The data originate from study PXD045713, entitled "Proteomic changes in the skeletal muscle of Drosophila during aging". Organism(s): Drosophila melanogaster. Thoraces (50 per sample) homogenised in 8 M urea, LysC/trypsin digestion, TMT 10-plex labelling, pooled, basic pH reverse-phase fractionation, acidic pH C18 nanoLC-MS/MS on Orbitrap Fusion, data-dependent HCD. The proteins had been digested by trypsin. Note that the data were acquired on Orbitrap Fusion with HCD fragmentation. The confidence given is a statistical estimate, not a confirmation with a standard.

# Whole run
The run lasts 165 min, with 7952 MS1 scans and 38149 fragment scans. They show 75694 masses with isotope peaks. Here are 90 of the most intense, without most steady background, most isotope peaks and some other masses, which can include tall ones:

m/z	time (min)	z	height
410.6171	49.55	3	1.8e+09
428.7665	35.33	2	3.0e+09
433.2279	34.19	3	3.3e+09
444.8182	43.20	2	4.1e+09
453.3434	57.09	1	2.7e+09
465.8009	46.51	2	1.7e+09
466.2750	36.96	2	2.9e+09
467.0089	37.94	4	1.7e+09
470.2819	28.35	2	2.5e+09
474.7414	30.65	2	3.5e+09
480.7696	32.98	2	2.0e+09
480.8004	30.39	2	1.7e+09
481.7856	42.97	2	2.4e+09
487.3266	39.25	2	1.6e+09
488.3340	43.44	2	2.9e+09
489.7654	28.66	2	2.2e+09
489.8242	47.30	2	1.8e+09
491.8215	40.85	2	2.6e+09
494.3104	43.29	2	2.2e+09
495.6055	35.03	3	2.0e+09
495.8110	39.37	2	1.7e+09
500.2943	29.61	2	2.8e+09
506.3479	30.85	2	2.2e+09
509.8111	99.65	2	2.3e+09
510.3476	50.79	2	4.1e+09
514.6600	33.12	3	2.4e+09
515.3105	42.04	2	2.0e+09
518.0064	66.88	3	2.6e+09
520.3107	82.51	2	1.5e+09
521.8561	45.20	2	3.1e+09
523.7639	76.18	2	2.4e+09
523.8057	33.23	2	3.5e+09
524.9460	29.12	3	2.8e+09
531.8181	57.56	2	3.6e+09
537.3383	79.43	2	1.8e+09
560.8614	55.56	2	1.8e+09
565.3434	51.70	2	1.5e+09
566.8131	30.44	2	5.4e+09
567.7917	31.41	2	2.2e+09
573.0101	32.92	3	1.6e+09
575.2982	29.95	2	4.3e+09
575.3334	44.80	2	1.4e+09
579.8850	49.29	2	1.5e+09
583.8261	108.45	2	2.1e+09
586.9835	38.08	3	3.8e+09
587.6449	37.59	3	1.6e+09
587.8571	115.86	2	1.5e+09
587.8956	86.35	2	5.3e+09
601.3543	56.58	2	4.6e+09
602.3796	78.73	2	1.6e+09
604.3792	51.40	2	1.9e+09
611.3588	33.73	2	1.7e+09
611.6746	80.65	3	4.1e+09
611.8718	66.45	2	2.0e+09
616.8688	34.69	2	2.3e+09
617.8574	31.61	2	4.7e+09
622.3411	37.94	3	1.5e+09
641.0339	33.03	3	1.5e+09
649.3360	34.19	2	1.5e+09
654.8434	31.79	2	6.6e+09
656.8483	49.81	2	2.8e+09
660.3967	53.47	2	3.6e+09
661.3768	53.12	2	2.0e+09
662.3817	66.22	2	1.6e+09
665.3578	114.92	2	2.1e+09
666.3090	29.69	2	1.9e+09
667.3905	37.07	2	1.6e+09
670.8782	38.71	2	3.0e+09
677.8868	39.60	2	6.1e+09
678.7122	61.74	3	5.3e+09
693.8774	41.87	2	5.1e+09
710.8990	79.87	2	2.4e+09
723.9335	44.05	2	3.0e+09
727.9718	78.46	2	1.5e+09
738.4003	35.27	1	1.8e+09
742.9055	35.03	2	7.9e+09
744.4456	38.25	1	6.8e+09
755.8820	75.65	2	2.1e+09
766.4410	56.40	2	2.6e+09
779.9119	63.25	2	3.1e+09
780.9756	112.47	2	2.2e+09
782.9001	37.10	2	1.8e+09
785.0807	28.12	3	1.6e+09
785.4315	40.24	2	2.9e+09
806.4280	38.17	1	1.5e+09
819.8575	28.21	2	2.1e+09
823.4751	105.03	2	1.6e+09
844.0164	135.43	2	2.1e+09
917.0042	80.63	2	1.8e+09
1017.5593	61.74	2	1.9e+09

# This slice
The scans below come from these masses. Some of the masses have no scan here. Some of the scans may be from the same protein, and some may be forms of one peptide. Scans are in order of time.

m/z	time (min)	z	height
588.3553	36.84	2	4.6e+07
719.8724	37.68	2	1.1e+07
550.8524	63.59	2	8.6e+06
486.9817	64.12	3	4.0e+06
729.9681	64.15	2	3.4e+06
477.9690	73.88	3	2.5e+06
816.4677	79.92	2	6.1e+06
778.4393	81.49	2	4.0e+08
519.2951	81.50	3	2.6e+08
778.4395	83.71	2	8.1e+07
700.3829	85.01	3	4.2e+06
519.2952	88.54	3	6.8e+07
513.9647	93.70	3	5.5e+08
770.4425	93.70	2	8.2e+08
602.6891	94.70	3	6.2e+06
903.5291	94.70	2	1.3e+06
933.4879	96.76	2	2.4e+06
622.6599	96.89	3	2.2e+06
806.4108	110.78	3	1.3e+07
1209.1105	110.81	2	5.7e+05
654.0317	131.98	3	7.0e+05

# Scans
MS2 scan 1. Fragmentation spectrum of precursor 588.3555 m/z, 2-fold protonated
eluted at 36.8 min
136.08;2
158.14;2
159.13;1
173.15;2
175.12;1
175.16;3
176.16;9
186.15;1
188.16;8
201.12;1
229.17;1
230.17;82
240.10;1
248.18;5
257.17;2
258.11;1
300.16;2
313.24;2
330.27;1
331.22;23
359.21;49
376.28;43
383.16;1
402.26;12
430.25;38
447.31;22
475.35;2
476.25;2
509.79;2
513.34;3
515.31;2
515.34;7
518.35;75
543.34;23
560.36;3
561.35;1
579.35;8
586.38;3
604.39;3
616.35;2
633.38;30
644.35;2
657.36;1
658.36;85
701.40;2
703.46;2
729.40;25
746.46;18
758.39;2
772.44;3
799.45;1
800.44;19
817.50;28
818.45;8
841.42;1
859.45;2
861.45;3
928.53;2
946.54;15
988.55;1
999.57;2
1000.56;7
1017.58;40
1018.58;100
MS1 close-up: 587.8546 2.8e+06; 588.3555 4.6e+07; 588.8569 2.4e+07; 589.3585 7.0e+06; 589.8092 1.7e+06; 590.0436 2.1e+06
Putative peptide: (+229.16)-EALDAAK(+229.16)
ID confidence: 0.99
Source protein: Peptidoglycan-recognition protein SD (PGRP-SD, Q9VS97)
What each peak is: 376.28 (y1 +K(+229.16)); 447.31 (y2 +A); 518.35 (y3 +A); 633.38 (y4 +D); 746.46 (y5 +L); 817.50 (y6 +A); 359.21 (b1 +(+229.16)-E); 430.25 (b2 +A); 543.34 (b3 +L); 658.36 (b4 +D); 729.40 (b5 +A); 800.44 (b6 +A); 616.35 (y4-NH3); 331.22 (a1); 402.26 (a2); 515.34 (a3); 701.40 (a5); 772.44 (a6); 579.35 (prec-H2O²⁺); 258.11 (DAA internal); 300.16 (ALD internal); 230.17 (whole tag)

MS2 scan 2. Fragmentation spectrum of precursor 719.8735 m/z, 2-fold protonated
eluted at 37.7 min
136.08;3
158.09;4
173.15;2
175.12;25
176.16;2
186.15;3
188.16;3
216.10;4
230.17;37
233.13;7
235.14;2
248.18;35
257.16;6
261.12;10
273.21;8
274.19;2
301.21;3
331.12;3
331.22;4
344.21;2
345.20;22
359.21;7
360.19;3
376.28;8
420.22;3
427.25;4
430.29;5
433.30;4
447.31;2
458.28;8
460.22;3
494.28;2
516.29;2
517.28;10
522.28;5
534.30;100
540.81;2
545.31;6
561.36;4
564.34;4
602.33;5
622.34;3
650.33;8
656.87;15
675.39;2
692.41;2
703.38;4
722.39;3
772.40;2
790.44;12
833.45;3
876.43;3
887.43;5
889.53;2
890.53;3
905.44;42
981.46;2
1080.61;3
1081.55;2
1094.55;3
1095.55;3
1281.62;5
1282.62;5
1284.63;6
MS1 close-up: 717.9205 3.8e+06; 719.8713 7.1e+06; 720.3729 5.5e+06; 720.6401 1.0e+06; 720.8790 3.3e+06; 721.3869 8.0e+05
Putative peptide: (+229.16)-DLSGTSDPYVR
ID confidence: 0.99
Source protein: Synaptotagmin 7, isoform A (Syt7, Q9V4C4)
What each peak is: 175.12 (y1 +R); 274.19 (y2 +V); 534.30 (y4 +PY); 981.46 (y9); 1094.55 (y10 +L); 345.20 (b1 +(+229.16)-D); 458.28 (b2 +L); 545.31 (b3 +S); 602.33 (b4 +G); 703.38 (b5 +T); 905.44 (b7 +SD); 158.09 (y1-NH3); 257.16 (y2-NH3); 420.22 (y3-NH3); 516.29 (y4-H2O); 517.28 (y4-NH3); 772.40 (b6-H2O); 887.43 (b7-H2O); 430.29 (a2); 675.39 (a5); 233.13 (PY-CO internal); 261.12 (PY internal); 360.19 (PYV internal); 136.08 (Imm-Y); 230.17 (whole tag); 1095.55 (y10 13C)

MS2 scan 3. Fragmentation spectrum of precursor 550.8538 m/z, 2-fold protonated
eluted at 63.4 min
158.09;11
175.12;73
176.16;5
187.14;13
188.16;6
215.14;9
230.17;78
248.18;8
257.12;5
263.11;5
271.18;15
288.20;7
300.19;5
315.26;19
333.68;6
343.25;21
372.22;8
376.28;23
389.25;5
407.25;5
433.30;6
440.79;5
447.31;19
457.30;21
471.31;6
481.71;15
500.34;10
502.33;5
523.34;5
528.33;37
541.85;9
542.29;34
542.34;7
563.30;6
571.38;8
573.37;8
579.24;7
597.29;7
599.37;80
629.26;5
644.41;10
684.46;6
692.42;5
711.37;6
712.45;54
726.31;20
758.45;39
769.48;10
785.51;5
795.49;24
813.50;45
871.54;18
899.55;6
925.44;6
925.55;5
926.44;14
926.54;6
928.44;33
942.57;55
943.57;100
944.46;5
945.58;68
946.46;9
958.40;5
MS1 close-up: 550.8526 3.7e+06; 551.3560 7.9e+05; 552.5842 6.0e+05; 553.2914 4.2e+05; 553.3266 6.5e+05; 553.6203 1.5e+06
Putative peptide: (+229.16)-LNAALTIR
ID confidence: 0.99
Source protein: Protein Pixie (pix, Q9VSS1)
What each peak is: 175.12 (y1 +R); 288.20 (y2 +I); 389.25 (y3 +T); 502.33 (y4 +L); 573.37 (y5 +A); 644.41 (y6 +A); 758.45 (y7 +N); 343.25 (b1 +(+229.16)-L); 457.30 (b2 +N); 528.33 (b3 +A); 599.37 (b4 +A); 712.45 (b5 +L); 813.50 (b6 +T); 158.09 (y1-NH3); 271.18 (y2-NH3); 372.22 (y3-NH3); 795.49 (b6-H2O); 315.26 (a1); 500.34 (a3); 571.38 (a4); 684.46 (a5); 785.51 (a6); 541.85 (prec-H2O²⁺); 542.34 (prec-NH3²⁺); 187.14 (LT-CO internal); 215.14 (LT internal); 257.12 (NAA internal); 230.17 (whole tag)

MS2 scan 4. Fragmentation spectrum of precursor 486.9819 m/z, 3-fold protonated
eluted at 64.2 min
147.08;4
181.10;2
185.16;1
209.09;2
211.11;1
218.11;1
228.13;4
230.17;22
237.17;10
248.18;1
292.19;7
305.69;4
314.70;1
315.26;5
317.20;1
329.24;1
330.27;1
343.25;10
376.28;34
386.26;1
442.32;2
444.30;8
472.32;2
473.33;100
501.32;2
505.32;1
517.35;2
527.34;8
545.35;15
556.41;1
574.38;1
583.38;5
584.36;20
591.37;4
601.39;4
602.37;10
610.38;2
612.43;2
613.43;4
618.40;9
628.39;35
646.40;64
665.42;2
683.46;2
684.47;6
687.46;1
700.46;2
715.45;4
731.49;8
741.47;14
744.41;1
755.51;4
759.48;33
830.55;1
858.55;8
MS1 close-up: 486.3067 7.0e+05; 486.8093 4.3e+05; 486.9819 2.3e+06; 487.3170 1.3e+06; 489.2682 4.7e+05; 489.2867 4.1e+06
Putative peptide: (+229.16)-ITTTIVQPK(+229.16)
ID confidence: 0.99
Source protein: Farmer, isoform H (frm, B7Z0B9)
What each peak is: 376.28 (y1 +K(+229.16)); 473.33 (y2 +P); 237.17 (y2²⁺); 601.39 (y3 +Q); 700.46 (y4 +V); 343.25 (b1 +(+229.16)-I); 444.30 (b2 +T); 545.35 (b3 +T); 646.40 (b4 +T); 759.48 (b5 +I); 858.55 (b6 +V); 583.38 (y3-H2O); 584.36 (y3-NH3); 527.34 (b3-H2O); 628.39 (b4-H2O); 741.47 (b5-H2O); 315.26 (a1); 517.35 (a3); 618.40 (a4); 731.49 (a5); 830.55 (a6); 228.13 (VQ internal); 230.17 (whole tag)

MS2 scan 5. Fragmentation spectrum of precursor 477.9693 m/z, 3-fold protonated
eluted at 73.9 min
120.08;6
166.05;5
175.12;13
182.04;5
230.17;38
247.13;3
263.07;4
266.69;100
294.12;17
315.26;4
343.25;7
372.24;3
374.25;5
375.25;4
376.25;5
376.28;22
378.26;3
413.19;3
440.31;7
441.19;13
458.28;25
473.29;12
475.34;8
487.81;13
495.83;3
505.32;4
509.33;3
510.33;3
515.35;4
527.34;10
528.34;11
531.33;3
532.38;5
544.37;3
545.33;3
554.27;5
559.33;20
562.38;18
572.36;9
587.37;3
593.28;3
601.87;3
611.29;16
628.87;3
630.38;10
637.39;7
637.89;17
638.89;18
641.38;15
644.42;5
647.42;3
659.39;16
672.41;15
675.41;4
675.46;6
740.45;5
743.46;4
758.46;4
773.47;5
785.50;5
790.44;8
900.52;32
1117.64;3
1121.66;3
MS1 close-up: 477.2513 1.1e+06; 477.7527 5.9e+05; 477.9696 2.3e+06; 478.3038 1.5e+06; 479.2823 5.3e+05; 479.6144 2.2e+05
Putative peptide: (+229.16)-LDTLLDK(+229.16)R
ID confidence: 0.99
Source protein: Adenylate kinase 2 (Ak2, Q9U915)
What each peak is: 175.12 (y1 +R); 532.38 (y2 +K(+229.16)); 266.69 (y2²⁺); 487.81 (y6²⁺); 545.33 (y7²⁺ +D); 343.25 (b1 +(+229.16)-L); 458.28 (b2 +D); 559.33 (b3 +T); 672.41 (b4 +L); 785.50 (b5 +L); 900.52 (b6 +D); 515.35 (y2-NH3); 630.38 (y3-NH3); 743.46 (y4-NH3); 315.26 (a1); 531.33 (a3); 644.42 (a4); 230.17 (whole tag)
Likely interfering peptide: (+229.16)-AATVSVLSVK(+229.16) [z=3] - 372.24 (b2); 376.28 (y1); 473.29 (b3); 475.34 (y2); 562.38 (y3); 572.36 (b4); 659.39 (b5); 675.46 (y4); 758.46 (b6)

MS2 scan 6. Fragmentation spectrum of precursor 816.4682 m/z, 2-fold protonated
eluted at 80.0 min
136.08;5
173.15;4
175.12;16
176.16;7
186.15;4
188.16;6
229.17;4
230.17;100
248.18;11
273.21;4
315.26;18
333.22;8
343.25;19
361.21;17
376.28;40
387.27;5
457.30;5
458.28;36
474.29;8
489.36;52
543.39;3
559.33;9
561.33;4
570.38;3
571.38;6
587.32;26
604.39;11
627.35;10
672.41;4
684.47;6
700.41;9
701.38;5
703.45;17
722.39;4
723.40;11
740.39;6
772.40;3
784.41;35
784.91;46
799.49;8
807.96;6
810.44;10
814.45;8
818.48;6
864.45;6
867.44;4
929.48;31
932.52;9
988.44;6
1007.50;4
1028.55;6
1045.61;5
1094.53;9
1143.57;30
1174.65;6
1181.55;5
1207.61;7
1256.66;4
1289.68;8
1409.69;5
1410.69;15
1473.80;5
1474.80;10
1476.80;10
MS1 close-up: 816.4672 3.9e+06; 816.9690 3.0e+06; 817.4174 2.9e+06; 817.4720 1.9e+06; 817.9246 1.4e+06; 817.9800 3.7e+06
Putative peptide: (+229.16)-IDELNDVDLK(+229.16)
ID confidence: 0.99
Source protein: Centrosomal protein of 97 kDa (Cep97, Q9VQV7)
What each peak is: 376.28 (y1 +K(+229.16)); 489.36 (y2 +L); 604.39 (y3 +D); 703.45 (y4 +V); 818.48 (y5 +D); 932.52 (y6 +N); 1045.61 (y7 +L); 1174.65 (y8 +E); 1289.68 (y9 +D); 343.25 (b1 +(+229.16)-I); 458.28 (b2 +D); 587.32 (b3 +E); 700.41 (b4 +L); 814.45 (b5 +N); 929.48 (b6 +D); 1028.55 (b7 +V); 1143.57 (b8 +D); 1256.66 (b9 +L); 315.26 (a1); 559.33 (a3); 672.41 (a4); 807.96 (prec-NH3²⁺); 230.17 (whole tag)

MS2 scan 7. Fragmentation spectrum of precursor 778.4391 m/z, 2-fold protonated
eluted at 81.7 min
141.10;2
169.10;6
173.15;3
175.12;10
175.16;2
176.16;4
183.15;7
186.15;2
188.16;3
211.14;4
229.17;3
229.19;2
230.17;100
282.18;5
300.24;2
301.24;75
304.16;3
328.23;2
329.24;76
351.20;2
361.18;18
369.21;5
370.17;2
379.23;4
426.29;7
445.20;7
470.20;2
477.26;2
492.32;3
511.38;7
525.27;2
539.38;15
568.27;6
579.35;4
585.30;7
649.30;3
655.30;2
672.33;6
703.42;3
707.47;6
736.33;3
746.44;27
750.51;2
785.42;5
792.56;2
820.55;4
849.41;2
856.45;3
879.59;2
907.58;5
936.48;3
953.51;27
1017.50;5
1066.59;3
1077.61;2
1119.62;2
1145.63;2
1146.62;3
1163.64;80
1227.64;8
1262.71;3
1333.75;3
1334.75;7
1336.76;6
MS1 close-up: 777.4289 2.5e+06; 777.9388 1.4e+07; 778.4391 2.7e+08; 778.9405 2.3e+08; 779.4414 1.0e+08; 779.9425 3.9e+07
Putative peptide: (+229.16)-VPLPALSPTM(+15.99)ER
ID confidence: 0.99
Source protein: dihydrolipoyllysine-residue acetyltransferase (Dlat, Q9VM14)
What each peak is: 175.12 (y1 +R); 304.16 (y2 +E); 649.30 (y5 +PTM(+15.99)); 736.33 (y6 +S); 849.41 (y7 +L); 1017.50 (y9 +PA); 1227.64 (y11 +PL); 329.24 (b1 +(+229.16)-V); 426.29 (b2 +P); 539.38 (b3 +L); 707.47 (b5 +PA); 820.55 (b6 +L); 907.58 (b7 +S); 585.30 (y5-CH4SO); 672.33 (y6-CH4SO); 785.42 (y7-CH4SO); 856.45 (y8-CH4SO); 953.51 (y9-CH4SO); 1066.59 (y10-CH4SO); 1163.64 (y11-CH4SO); 301.24 (a1); 511.38 (a3); 792.56 (a6); 879.59 (a7); 746.44 (prec-CH4SO²⁺); 282.18 (LPA internal); 369.21 (PALS internal); 379.23 (PLPA internal); 492.32 (PLPAL internal); 579.35 (PLPALS internal); 230.17 (whole tag)

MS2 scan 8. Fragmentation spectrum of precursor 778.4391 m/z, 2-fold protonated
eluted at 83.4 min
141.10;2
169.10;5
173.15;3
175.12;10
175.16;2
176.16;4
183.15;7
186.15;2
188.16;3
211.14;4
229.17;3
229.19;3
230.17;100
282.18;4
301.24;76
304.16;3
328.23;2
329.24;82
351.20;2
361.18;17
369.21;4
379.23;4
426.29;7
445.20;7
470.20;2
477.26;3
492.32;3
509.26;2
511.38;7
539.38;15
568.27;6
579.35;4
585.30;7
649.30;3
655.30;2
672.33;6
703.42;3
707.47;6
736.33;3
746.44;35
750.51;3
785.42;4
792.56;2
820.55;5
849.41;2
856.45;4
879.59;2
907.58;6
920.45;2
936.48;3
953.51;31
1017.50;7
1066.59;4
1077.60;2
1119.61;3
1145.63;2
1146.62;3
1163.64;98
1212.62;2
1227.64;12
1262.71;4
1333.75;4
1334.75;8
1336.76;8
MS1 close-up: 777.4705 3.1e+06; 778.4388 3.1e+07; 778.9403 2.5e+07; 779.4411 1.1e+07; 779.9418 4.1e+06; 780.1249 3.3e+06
Same precursor as scan 7, but 2 min later. Recurring here: that scan's b7, y1, y2, y5, y6, y7, y9 and y11.
Putative peptide: (+229.16)-VPLPALSPTM(+15.99)ER
ID confidence: 0.99
Source protein: dihydrolipoyllysine-residue acetyltransferase (Dlat, Q9VM14)
What each peak is: 175.12 (y1 +R); 304.16 (y2 +E); 649.30 (y5 +PTM(+15.99)); 736.33 (y6 +S); 849.41 (y7 +L); 920.45 (y8 +A); 1017.50 (y9 +P); 509.26 (y9²⁺); 1227.64 (y11 +PL); 329.24 (b1 +(+229.16)-V); 426.29 (b2 +P); 539.38 (b3 +L); 707.47 (b5 +PA); 820.55 (b6 +L); 907.58 (b7 +S); 585.30 (y5-CH4SO); 672.33 (y6-CH4SO); 785.42 (y7-CH4SO); 856.45 (y8-CH4SO); 953.51 (y9-CH4SO); 477.26 (y9-CH4SO²⁺); 1066.59 (y10-CH4SO); 1163.64 (y11-CH4SO); 301.24 (a1); 511.38 (a3); 792.56 (a6); 879.59 (a7); 746.44 (prec-CH4SO²⁺); 282.18 (LPA internal); 369.21 (PALS internal); 379.23 (PLPA internal); 492.32 (PLPAL internal); 579.35 (PLPALS internal); 230.17 (whole tag)

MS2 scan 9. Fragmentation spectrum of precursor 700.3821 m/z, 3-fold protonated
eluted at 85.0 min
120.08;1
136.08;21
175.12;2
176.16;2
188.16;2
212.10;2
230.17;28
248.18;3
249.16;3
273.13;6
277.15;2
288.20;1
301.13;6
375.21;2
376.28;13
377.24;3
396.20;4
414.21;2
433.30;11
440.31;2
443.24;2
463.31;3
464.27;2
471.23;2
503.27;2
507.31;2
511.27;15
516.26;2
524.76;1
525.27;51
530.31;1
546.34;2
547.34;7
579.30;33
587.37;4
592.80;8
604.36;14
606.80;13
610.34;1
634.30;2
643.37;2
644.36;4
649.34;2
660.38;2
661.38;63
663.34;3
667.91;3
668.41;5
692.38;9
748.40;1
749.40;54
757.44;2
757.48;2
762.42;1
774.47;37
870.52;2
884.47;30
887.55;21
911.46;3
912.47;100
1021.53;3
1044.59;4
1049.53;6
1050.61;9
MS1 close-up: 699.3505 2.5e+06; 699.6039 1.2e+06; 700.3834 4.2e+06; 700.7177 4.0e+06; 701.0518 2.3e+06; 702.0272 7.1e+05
Putative peptide: (+229.16)-FSDIGYHYLIGGNGK(+229.16)
ID confidence: 0.99
Source protein: Peptidoglycan-recognition protein SD (PGRP-SD, Q9VS97)
What each peak is: 376.28 (y1 +K(+229.16)); 433.30 (y2 +G); 547.34 (y3 +N); 604.36 (y4 +G); 661.38 (y5 +G); 774.47 (y6 +I); 887.55 (y7 +L); 1050.61 (y8 +Y); 377.24 (b1 +(+229.16)-F); 464.27 (b2 +S); 579.30 (b3 +D); 692.38 (b4 +I); 749.40 (b5 +G); 912.47 (b6 +Y); 1049.53 (b7 +H); 525.27 (b7²⁺); 606.80 (b8²⁺ +Y); 663.34 (b9²⁺ +L); 748.40 (b11²⁺ +IG); 530.31 (y3-NH3); 644.36 (y5-NH3); 757.44 (y6-NH3); 870.52 (y7-NH3); 516.26 (b7-H2O²⁺); 884.47 (a6); 1021.53 (a7); 249.16 (YL-CO internal); 273.13 (YH-CO internal); 277.15 (YL internal); 301.13 (YH internal); 414.21 (HYL internal); 471.23 (IGYH internal); 120.08 (Imm-F); 136.08 (Imm-Y); 230.17 (whole tag)

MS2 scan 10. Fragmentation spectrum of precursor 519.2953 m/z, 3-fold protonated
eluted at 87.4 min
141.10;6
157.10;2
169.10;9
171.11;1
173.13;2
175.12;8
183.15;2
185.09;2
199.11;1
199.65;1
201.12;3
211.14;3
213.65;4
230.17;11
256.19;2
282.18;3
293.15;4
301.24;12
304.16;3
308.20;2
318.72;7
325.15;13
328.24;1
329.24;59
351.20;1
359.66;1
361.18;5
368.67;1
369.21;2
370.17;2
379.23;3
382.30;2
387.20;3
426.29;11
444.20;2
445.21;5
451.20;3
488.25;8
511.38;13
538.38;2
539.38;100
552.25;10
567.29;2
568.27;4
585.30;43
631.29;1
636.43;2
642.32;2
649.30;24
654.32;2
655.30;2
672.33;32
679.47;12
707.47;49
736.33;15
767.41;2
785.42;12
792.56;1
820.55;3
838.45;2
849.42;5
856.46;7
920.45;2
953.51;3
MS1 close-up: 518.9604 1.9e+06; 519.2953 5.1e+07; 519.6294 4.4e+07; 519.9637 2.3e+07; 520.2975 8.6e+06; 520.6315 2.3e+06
The same neutral mass as scan 7, in a different charge state, but 6 min later. Recurring here: that scan's b3, b5, b6, y1, y2, y5, y6 and y7.
Putative peptide: (+229.16)-VPLPALSPTM(+15.99)ER
ID confidence: 0.99
Source protein: dihydrolipoyllysine-residue acetyltransferase (Dlat, Q9VM14)
What each peak is: 175.12 (y1 +R); 304.16 (y2 +E); 451.20 (y3 +M(+15.99)); 552.25 (y4 +T); 649.30 (y5 +P); 325.15 (y5²⁺); 736.33 (y6 +S); 368.67 (y6²⁺); 849.42 (y7 +L); 920.45 (y8 +A); 329.24 (b1 +(+229.16)-V); 426.29 (b2 +P); 539.38 (b3 +L); 636.43 (b4 +P); 707.47 (b5 +A); 820.55 (b6 +L); 387.20 (y3-CH4SO); 488.25 (y4-CH4SO); 585.30 (y5-CH4SO); 631.29 (y5-H2O); 293.15 (y5-CH4SO²⁺); 672.33 (y6-CH4SO); 359.66 (y6-H2O²⁺); 785.42 (y7-CH4SO); 856.46 (y8-CH4SO); 953.51 (y9-CH4SO); 301.24 (a1); 511.38 (a3); 679.47 (a5); 792.56 (a6); 141.10 (PA-CO internal); 157.10 (SP-CO internal); 169.10 (PA internal); 171.11 (PT-CO internal); 173.13 (LS-CO internal); 183.15 (PL-CO internal); 185.09 (SP internal); 199.11 (PT internal); 201.12 (LS internal); 211.14 (PL internal); 282.18 (LPA internal); 308.20 (PLP internal); 369.21 (PALS internal); 379.23 (PLPA internal); 230.17 (whole tag)

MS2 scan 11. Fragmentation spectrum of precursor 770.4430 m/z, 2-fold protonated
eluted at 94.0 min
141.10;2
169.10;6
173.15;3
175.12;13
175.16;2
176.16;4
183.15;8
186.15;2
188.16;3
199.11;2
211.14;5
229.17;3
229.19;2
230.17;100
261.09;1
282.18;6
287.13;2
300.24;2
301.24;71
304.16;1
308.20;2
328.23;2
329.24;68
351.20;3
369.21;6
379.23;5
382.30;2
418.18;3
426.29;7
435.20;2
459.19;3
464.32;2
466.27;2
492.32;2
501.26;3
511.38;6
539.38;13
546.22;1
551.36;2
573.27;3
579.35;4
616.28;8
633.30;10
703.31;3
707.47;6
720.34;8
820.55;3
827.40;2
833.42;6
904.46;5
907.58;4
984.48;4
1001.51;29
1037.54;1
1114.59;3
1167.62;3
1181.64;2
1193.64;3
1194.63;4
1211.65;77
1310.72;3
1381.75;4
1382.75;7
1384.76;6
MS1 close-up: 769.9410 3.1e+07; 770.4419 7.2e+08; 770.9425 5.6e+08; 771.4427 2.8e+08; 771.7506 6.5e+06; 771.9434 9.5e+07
Compared with scan 7, this peptide measures about 15.99 Da lighter. The peaks in common include scan 7's b1, b2, b3, b5, b6, b7, y1 and y2. Shifted by that mass: scan 7's y5 to 633.30, y6 to 720.34, y7 to 833.42, y9 to 1001.51, y11 to 1211.65.
Putative peptide: (+229.16)-VPLPALSPTMER
ID confidence: 0.99
Source protein: dihydrolipoyllysine-residue acetyltransferase (Dlat, Q9VM14)
What each peak is: 175.12 (y1 +R); 304.16 (y2 +E); 435.20 (y3 +M); 633.30 (y5 +PT); 720.34 (y6 +S); 833.42 (y7 +L); 904.46 (y8 +A); 1001.51 (y9 +P); 501.26 (y9²⁺); 1114.59 (y10 +L); 1211.65 (y11 +P); 329.24 (b1 +(+229.16)-V); 426.29 (b2 +P); 539.38 (b3 +L); 707.47 (b5 +PA); 820.55 (b6 +L); 907.58 (b7 +S); 287.13 (y2-NH3); 418.18 (y3-NH3); 616.28 (y5-NH3); 703.31 (y6-NH3); 984.48 (y9-NH3); 1193.64 (y11-H2O); 1194.63 (y11-NH3); 301.24 (a1); 511.38 (a3); 141.10 (PA-CO internal); 169.10 (PA internal); 183.15 (PL-CO internal); 199.11 (PT internal); 211.14 (PL internal); 261.09 (ME internal); 282.18 (LPA internal); 308.20 (PLP internal); 369.21 (PALS internal); 379.23 (PLPA internal); 459.19 (PTME internal); 466.27 (PALSP internal); 492.32 (PLPAL internal); 579.35 (PLPALS internal); 230.17 (whole tag)

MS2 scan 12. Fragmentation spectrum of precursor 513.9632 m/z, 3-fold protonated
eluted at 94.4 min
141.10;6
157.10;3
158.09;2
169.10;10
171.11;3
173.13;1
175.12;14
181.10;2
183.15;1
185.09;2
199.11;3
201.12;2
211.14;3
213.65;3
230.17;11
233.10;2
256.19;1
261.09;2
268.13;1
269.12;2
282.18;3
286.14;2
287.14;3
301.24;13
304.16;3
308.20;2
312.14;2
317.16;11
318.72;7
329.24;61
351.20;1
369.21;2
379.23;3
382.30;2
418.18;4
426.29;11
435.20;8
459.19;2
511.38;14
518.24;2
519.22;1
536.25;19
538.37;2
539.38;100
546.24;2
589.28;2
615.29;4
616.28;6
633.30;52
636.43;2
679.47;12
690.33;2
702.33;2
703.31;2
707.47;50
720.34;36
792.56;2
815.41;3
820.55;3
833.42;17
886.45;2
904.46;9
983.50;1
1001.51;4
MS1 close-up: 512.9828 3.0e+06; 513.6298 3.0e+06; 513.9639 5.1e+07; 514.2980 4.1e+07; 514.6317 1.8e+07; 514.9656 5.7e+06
The same neutral mass as scan 11, at another charge and at about the same time. Shared peaks include scan 11's y1, y2, y3, y5, y6, y7, y8 and y9.
Putative peptide: (+229.16)-VPLPALSPTMER
ID confidence: 0.99
Source protein: dihydrolipoyllysine-residue acetyltransferase (Dlat, Q9VM14)
What each peak is: 175.12 (y1 +R); 304.16 (y2 +E); 435.20 (y3 +M); 536.25 (y4 +T); 633.30 (y5 +P); 317.16 (y5²⁺); 720.34 (y6 +S); 833.42 (y7 +L); 904.46 (y8 +A); 1001.51 (y9 +P); 329.24 (b1 +(+229.16)-V); 426.29 (b2 +P); 539.38 (b3 +L); 636.43 (b4 +P); 707.47 (b5 +A); 820.55 (b6 +L); 158.09 (y1-NH3); 287.14 (y2-NH3); 418.18 (y3-NH3); 518.24 (y4-H2O); 519.22 (y4-NH3); 615.29 (y5-H2O); 616.28 (y5-NH3); 702.33 (y6-H2O); 703.31 (y6-NH3); 815.41 (y7-H2O); 886.45 (y8-H2O); 983.50 (y9-H2O); 301.24 (a1); 511.38 (a3); 679.47 (a5); 792.56 (a6); 141.10 (PA-CO internal); 157.10 (SP-CO internal); 169.10 (PA internal); 171.11 (PT-CO internal); 173.13 (LS-CO internal); 181.10 (PT-H2O internal); 183.15 (PL-CO internal); 185.09 (SP internal); 199.11 (PT internal); 201.12 (LS internal); 211.14 (PL internal); 233.10 (TM internal); 261.09 (ME internal); 268.13 (SPT-H2O internal); 282.18 (LPA internal); 286.14 (SPT internal); 308.20 (PLP internal); 369.21 (PALS internal); 379.23 (PLPA internal); 459.19 (PTME internal); 230.17 (whole tag)

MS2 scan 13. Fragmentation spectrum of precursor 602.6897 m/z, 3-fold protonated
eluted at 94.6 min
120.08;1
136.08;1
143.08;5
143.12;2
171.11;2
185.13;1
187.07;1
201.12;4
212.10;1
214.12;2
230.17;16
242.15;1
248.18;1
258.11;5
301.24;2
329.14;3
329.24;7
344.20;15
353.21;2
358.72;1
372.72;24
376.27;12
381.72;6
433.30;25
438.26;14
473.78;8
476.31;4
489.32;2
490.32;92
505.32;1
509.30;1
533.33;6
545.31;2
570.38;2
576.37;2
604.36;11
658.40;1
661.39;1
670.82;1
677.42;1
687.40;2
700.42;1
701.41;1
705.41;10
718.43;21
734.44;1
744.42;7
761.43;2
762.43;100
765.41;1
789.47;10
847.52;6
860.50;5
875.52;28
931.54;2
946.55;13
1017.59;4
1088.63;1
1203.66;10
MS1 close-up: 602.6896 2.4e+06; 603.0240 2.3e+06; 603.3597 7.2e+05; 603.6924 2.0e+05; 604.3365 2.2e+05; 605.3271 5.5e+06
Putative peptide: (+229.16)-VFGATGLAAADIGGK(+229.16)
ID confidence: 0.99
Source protein: Multiple C2 and transmembrane domain-containing protein (Mctp, A1ZBD6)
What each peak is: 376.27 (y1 +K(+229.16)); 433.30 (y2 +G); 490.32 (y3 +G); 718.43 (y5 +DI); 789.47 (y6 +A); 860.50 (y7 +A); 931.54 (y8 +A); 329.24 (b1 +(+229.16)-V); 476.31 (b2 +F); 533.33 (b3 +G); 604.36 (b4 +A); 705.41 (b5 +T); 762.43 (b6 +G); 875.52 (b7 +L); 946.55 (b8 +A); 1017.59 (b9 +A); 1088.63 (b10 +A); 1203.66 (b11 +D); 700.42 (y5-H2O); 687.40 (b5-H2O); 744.42 (b6-H2O); 301.24 (a1); 576.37 (a4); 677.42 (a5); 734.44 (a6); 847.52 (a7); 143.08 (AA internal); 143.12 (GL-CO internal); 171.11 (GL internal); 185.13 (LA internal); 187.07 (AD internal); 214.12 (AAA internal); 242.15 (GLA internal); 258.11 (AAD internal); 329.14 (AAAD internal); 120.08 (Imm-F); 230.17 (whole tag)

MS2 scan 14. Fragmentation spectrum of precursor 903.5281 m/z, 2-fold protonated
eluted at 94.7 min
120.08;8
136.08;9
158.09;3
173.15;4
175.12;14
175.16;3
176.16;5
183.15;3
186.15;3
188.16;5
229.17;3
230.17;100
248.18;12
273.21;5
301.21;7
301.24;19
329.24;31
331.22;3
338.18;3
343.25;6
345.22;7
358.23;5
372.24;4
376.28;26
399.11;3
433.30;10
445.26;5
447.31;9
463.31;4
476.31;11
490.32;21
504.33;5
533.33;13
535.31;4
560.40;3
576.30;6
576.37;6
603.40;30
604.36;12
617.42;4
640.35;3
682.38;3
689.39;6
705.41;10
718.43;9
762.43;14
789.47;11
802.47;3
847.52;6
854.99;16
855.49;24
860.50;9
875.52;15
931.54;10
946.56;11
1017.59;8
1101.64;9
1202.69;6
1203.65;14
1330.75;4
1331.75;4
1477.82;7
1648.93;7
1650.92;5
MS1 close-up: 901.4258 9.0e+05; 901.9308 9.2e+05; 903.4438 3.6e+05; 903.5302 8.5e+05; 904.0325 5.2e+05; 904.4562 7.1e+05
Same neutral mass as scan 13, at another charge and at about the same time. Shared peaks include scan 13's b11, y1, y2, y3, y5, y6, y7 and y8.
Putative peptide: (+229.16)-VFGATGLAAADIGGK(+229.16)
ID confidence: 0.99
Source protein: Multiple C2 and transmembrane domain-containing protein (Mctp, A1ZBD6)
What each peak is: 376.28 (y1 +K(+229.16)); 433.30 (y2 +G); 490.32 (y3 +G); 603.40 (y4 +I); 718.43 (y5 +D); 789.47 (y6 +A); 860.50 (y7 +A); 931.54 (y8 +A); 1101.64 (y10 +GL); 1202.69 (y11 +T); 1330.75 (y13 +GA); 1477.82 (y14 +F); 329.24 (b1 +(+229.16)-V); 476.31 (b2 +F); 533.33 (b3 +G); 604.36 (b4 +A); 705.41 (b5 +T); 762.43 (b6 +G); 875.52 (b7 +L); 946.56 (b8 +A); 1017.59 (b9 +A); 1203.65 (b11 +AD); 301.24 (a1); 576.37 (a4); 847.52 (a7); 120.08 (Imm-F); 230.17 (whole tag); 1331.75 (y13 13C)

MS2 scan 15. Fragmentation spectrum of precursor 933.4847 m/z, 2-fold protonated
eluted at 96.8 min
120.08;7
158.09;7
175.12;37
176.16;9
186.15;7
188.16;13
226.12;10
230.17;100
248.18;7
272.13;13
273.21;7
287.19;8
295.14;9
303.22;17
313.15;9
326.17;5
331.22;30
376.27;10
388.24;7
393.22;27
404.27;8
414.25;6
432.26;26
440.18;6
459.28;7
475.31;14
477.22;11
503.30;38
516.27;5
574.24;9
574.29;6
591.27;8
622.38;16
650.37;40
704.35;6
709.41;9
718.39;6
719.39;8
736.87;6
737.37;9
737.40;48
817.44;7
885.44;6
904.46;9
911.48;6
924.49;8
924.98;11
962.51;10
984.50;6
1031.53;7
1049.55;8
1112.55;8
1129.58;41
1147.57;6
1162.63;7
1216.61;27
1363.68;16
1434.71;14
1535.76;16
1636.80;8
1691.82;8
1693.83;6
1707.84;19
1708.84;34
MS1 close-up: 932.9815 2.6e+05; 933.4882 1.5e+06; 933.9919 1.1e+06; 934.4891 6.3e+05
Putative peptide: (+229.16)-TTAFSPQSLLNGMNR
ID confidence: 0.90
Source protein: Protein Pixie (pix, Q9VSS1)
What each peak is: 175.12 (y1 +R); 477.22 (y4 +GMN); 591.27 (y5 +N); 704.35 (y6 +L); 817.44 (y7 +L); 904.46 (y8 +S); 1129.58 (y10 +PQ); 1216.61 (y11 +S); 1363.68 (y12 +F); 1434.71 (y13 +A); 1535.76 (y14 +T); 331.22 (b1 +(+229.16)-T); 432.26 (b2 +T); 503.30 (b3 +A); 650.37 (b4 +F); 737.40 (b5 +S); 962.51 (b7 +PQ); 1049.55 (b8 +S); 1162.63 (b9 +L); 158.09 (y1-NH3); 272.13 (y2-NH3); 574.24 (y5-NH3); 1112.55 (y10-NH3); 414.25 (b2-H2O); 719.39 (b5-H2O); 1031.53 (b8-H2O); 303.22 (a1); 404.27 (a2); 475.31 (a3); 622.38 (a4); 709.41 (a5); 924.49 (prec-H2O²⁺); 924.98 (prec-NH3²⁺); 226.12 (PQ internal); 295.14 (SPQ-H2O internal); 313.15 (SPQ internal); 120.08 (Imm-F); 230.17 (whole tag)

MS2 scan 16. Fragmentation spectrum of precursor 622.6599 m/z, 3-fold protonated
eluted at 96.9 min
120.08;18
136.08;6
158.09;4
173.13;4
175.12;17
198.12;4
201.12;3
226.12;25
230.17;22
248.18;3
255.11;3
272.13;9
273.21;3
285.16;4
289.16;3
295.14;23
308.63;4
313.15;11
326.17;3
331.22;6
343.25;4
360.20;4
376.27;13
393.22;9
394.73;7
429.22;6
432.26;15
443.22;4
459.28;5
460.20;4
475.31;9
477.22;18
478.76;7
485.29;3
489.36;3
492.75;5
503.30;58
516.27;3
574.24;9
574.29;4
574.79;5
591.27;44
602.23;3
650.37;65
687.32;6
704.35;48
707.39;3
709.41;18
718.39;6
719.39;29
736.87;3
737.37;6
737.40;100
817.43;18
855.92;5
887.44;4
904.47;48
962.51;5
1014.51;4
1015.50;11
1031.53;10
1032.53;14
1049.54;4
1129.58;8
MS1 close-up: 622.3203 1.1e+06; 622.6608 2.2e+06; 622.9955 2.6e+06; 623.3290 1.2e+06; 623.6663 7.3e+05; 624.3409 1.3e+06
The same neutral mass as scan 15, in a different charge state and at about the same time. The peaks in common include scan 15's b8, y1, y4, y5, y6, y7, y8 and y10.
Putative peptide: (+229.16)-TTAFSPQSLLNGMNR
ID confidence: 0.90
Source protein: Protein Pixie (pix, Q9VSS1)
What each peak is: 175.12 (y1 +R); 289.16 (y2 +N); 477.22 (y4 +GM); 591.27 (y5 +N); 704.35 (y6 +L); 817.43 (y7 +L); 904.47 (y8 +S); 1032.53 (y9 +Q); 1129.58 (y10 +P); 331.22 (b1 +(+229.16)-T); 432.26 (b2 +T); 503.30 (b3 +A); 650.37 (b4 +F); 737.40 (b5 +S); 962.51 (b7 +PQ); 1049.54 (b8 +S); 158.09 (y1-NH3); 272.13 (y2-NH3); 460.20 (y4-NH3); 574.24 (y5-NH3); 687.32 (y6-NH3); 887.44 (y8-NH3); 1014.51 (y9-H2O); 1015.50 (y9-NH3); 485.29 (b3-H2O); 719.39 (b5-H2O); 1031.53 (b8-H2O); 475.31 (a3); 709.41 (a5); 173.13 (SL-CO internal); 198.12 (PQ-CO internal); 201.12 (SL internal); 226.12 (PQ internal); 285.16 (LNG internal); 295.14 (SPQ-H2O internal); 313.15 (SPQ internal); 120.08 (Imm-F); 230.17 (whole tag)

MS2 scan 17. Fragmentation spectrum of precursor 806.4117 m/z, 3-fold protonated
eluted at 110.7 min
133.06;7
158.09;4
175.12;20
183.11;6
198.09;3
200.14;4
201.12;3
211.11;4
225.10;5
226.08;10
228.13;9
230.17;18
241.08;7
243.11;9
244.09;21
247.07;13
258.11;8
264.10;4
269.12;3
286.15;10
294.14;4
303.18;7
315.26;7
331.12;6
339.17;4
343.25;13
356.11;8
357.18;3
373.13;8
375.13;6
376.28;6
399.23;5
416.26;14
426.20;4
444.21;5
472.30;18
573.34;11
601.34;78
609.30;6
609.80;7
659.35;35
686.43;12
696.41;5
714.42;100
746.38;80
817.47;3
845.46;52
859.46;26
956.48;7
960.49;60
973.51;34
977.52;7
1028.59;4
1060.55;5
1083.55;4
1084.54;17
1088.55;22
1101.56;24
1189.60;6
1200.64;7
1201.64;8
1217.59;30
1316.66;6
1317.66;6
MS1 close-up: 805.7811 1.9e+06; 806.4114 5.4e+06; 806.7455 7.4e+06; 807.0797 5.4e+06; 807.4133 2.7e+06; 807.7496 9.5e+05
Putative peptide: (+229.16)-IEEIMDQEVQNLSGGELQR
ID confidence: 0.99
Source protein: Protein Pixie (pix, Q9VSS1)
What each peak is: 175.12 (y1 +R); 303.18 (y2 +Q); 416.26 (y3 +L); 659.35 (y6 +GGE); 746.38 (y7 +S); 859.46 (y8 +L); 973.51 (y9 +N); 1101.56 (y10 +Q); 1200.64 (y11 +V); 343.25 (b1 +(+229.16)-I); 472.30 (b2 +E); 601.34 (b3 +E); 714.42 (b4 +I); 845.46 (b5 +M); 960.49 (b6 +D); 1088.55 (b7 +Q); 1217.59 (b8 +E); 1316.66 (b9 +V); 158.09 (y1-NH3); 286.15 (y2-NH3); 399.23 (y3-NH3); 956.48 (y9-NH3); 1083.55 (y10-H2O); 1084.54 (y10-NH3); 696.41 (b4-H2O); 315.26 (a1); 573.34 (a3); 686.43 (a4); 817.47 (a5); 1060.55 (a7); 1189.60 (a8); 183.11 (LS-H2O internal); 200.14 (VQ-CO internal); 201.12 (LS internal); 228.13 (VQ internal); 243.11 (QN internal); 244.09 (DQ internal); 247.07 (MD internal); 258.11 (QE internal); 331.12 (SGGE internal); 339.17 (QEV-H2O internal); 357.18 (QEV internal); 373.13 (DQE internal); 375.13 (MDQ internal); 230.17 (whole tag); 1201.64 (y11 13C); 1317.66 (b9 13C)

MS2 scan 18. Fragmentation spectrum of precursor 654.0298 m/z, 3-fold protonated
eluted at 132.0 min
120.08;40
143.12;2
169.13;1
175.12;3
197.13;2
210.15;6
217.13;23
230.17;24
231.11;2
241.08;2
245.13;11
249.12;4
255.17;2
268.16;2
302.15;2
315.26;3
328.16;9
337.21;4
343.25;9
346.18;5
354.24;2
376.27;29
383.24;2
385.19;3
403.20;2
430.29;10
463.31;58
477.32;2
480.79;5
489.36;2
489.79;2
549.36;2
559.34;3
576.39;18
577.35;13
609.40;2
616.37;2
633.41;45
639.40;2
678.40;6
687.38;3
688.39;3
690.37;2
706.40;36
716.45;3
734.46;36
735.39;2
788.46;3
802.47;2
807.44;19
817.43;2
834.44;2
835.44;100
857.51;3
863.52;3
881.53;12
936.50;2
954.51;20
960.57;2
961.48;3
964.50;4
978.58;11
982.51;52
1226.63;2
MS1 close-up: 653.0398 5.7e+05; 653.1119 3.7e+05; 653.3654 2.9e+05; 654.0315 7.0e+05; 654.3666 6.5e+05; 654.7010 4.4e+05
Putative peptide: (+229.16)-LSFEEFPFTGLSK(+229.16)
ID confidence: 0.99
Source protein: alkaline phosphatase (Alp9, Q9VRM9)
What each peak is: 376.27 (y1 +K(+229.16)); 463.31 (y2 +S); 576.39 (y3 +L); 633.41 (y4 +G); 734.46 (y5 +T); 881.53 (y6 +F); 978.58 (y7 +P); 489.79 (y7²⁺); 343.25 (b1 +(+229.16)-L); 430.29 (b2 +S); 577.35 (b3 +F); 706.40 (b4 +E); 835.44 (b5 +E); 982.51 (b6 +F); 1226.63 (b8 +PF); 716.45 (y5-H2O); 863.52 (y6-H2O); 960.57 (y7-H2O); 480.79 (y7-H2O²⁺); 559.34 (b3-H2O); 688.39 (b4-H2O); 817.43 (b5-H2O); 964.50 (b6-H2O); 315.26 (a1); 549.36 (a3); 678.40 (a4); 807.44 (a5); 954.51 (a6); 217.13 (FP-CO internal); 231.11 (FT-H2O internal); 245.13 (FP internal); 249.12 (FT internal); 328.16 (PFT-H2O internal); 346.18 (PFT internal); 403.20 (PFTG internal); 120.08 (Imm-F); 230.17 (whole tag)

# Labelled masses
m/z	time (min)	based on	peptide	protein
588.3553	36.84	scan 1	(+229.16)-EALDAAK(+229.16)	PGRP-SD
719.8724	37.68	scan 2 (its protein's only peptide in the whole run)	(+229.16)-DLSGTSDPYVR	Syt7 (rests on one peptide)
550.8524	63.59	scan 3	(+229.16)-LNAALTIR	pix
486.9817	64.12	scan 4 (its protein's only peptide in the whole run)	(+229.16)-ITTTIVQPK(+229.16)	frm (rests on one peptide)
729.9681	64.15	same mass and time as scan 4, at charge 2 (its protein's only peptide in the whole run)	(+229.16)-ITTTIVQPK(+229.16)	frm (rests on one peptide)
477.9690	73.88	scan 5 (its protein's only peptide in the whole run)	(+229.16)-LDTLLDK(+229.16)R	Ak2 (rests on one peptide)
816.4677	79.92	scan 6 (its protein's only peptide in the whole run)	(+229.16)-IDELNDVDLK(+229.16)	Cep97 (rests on one peptide)
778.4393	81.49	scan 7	(+229.16)-VPLPALSPTM(+15.99)ER	Dlat
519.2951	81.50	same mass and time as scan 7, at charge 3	(+229.16)-VPLPALSPTM(+15.99)ER	Dlat
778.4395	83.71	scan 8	(+229.16)-VPLPALSPTM(+15.99)ER	Dlat
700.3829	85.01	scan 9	(+229.16)-FSDIGYHYLIGGNGK(+229.16)	PGRP-SD
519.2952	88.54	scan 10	(+229.16)-VPLPALSPTM(+15.99)ER	Dlat
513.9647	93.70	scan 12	(+229.16)-VPLPALSPTMER	Dlat
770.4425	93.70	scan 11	(+229.16)-VPLPALSPTMER	Dlat
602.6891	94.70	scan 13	(+229.16)-VFGATGLAAADIGGK(+229.16)	Mctp
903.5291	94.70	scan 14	(+229.16)-VFGATGLAAADIGGK(+229.16)	Mctp
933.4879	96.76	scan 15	(+229.16)-TTAFSPQSLLNGMNR	pix
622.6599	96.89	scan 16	(+229.16)-TTAFSPQSLLNGMNR	pix
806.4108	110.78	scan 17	(+229.16)-IEEIMDQEVQNLSGGELQR	pix
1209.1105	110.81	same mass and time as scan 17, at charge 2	(+229.16)-IEEIMDQEVQNLSGGELQR	pix
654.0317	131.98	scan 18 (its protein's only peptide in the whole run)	(+229.16)-LSFEEFPFTGLSK(+229.16)	Alp9 (rests on one peptide)

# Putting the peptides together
- Scans 1 and 9: 2 peptides of Peptidoglycan-recognition protein SD (PGRP-SD, Q9VS97). These scans cover residues 80-94 and 132-138 of its 186 residues.
- Scans 3, 15, 16 and 17: 3 peptides of Protein Pixie (pix, Q9VSS1). These scans cover residues 261-268, 459-477 and 551-565 of its 611 residues.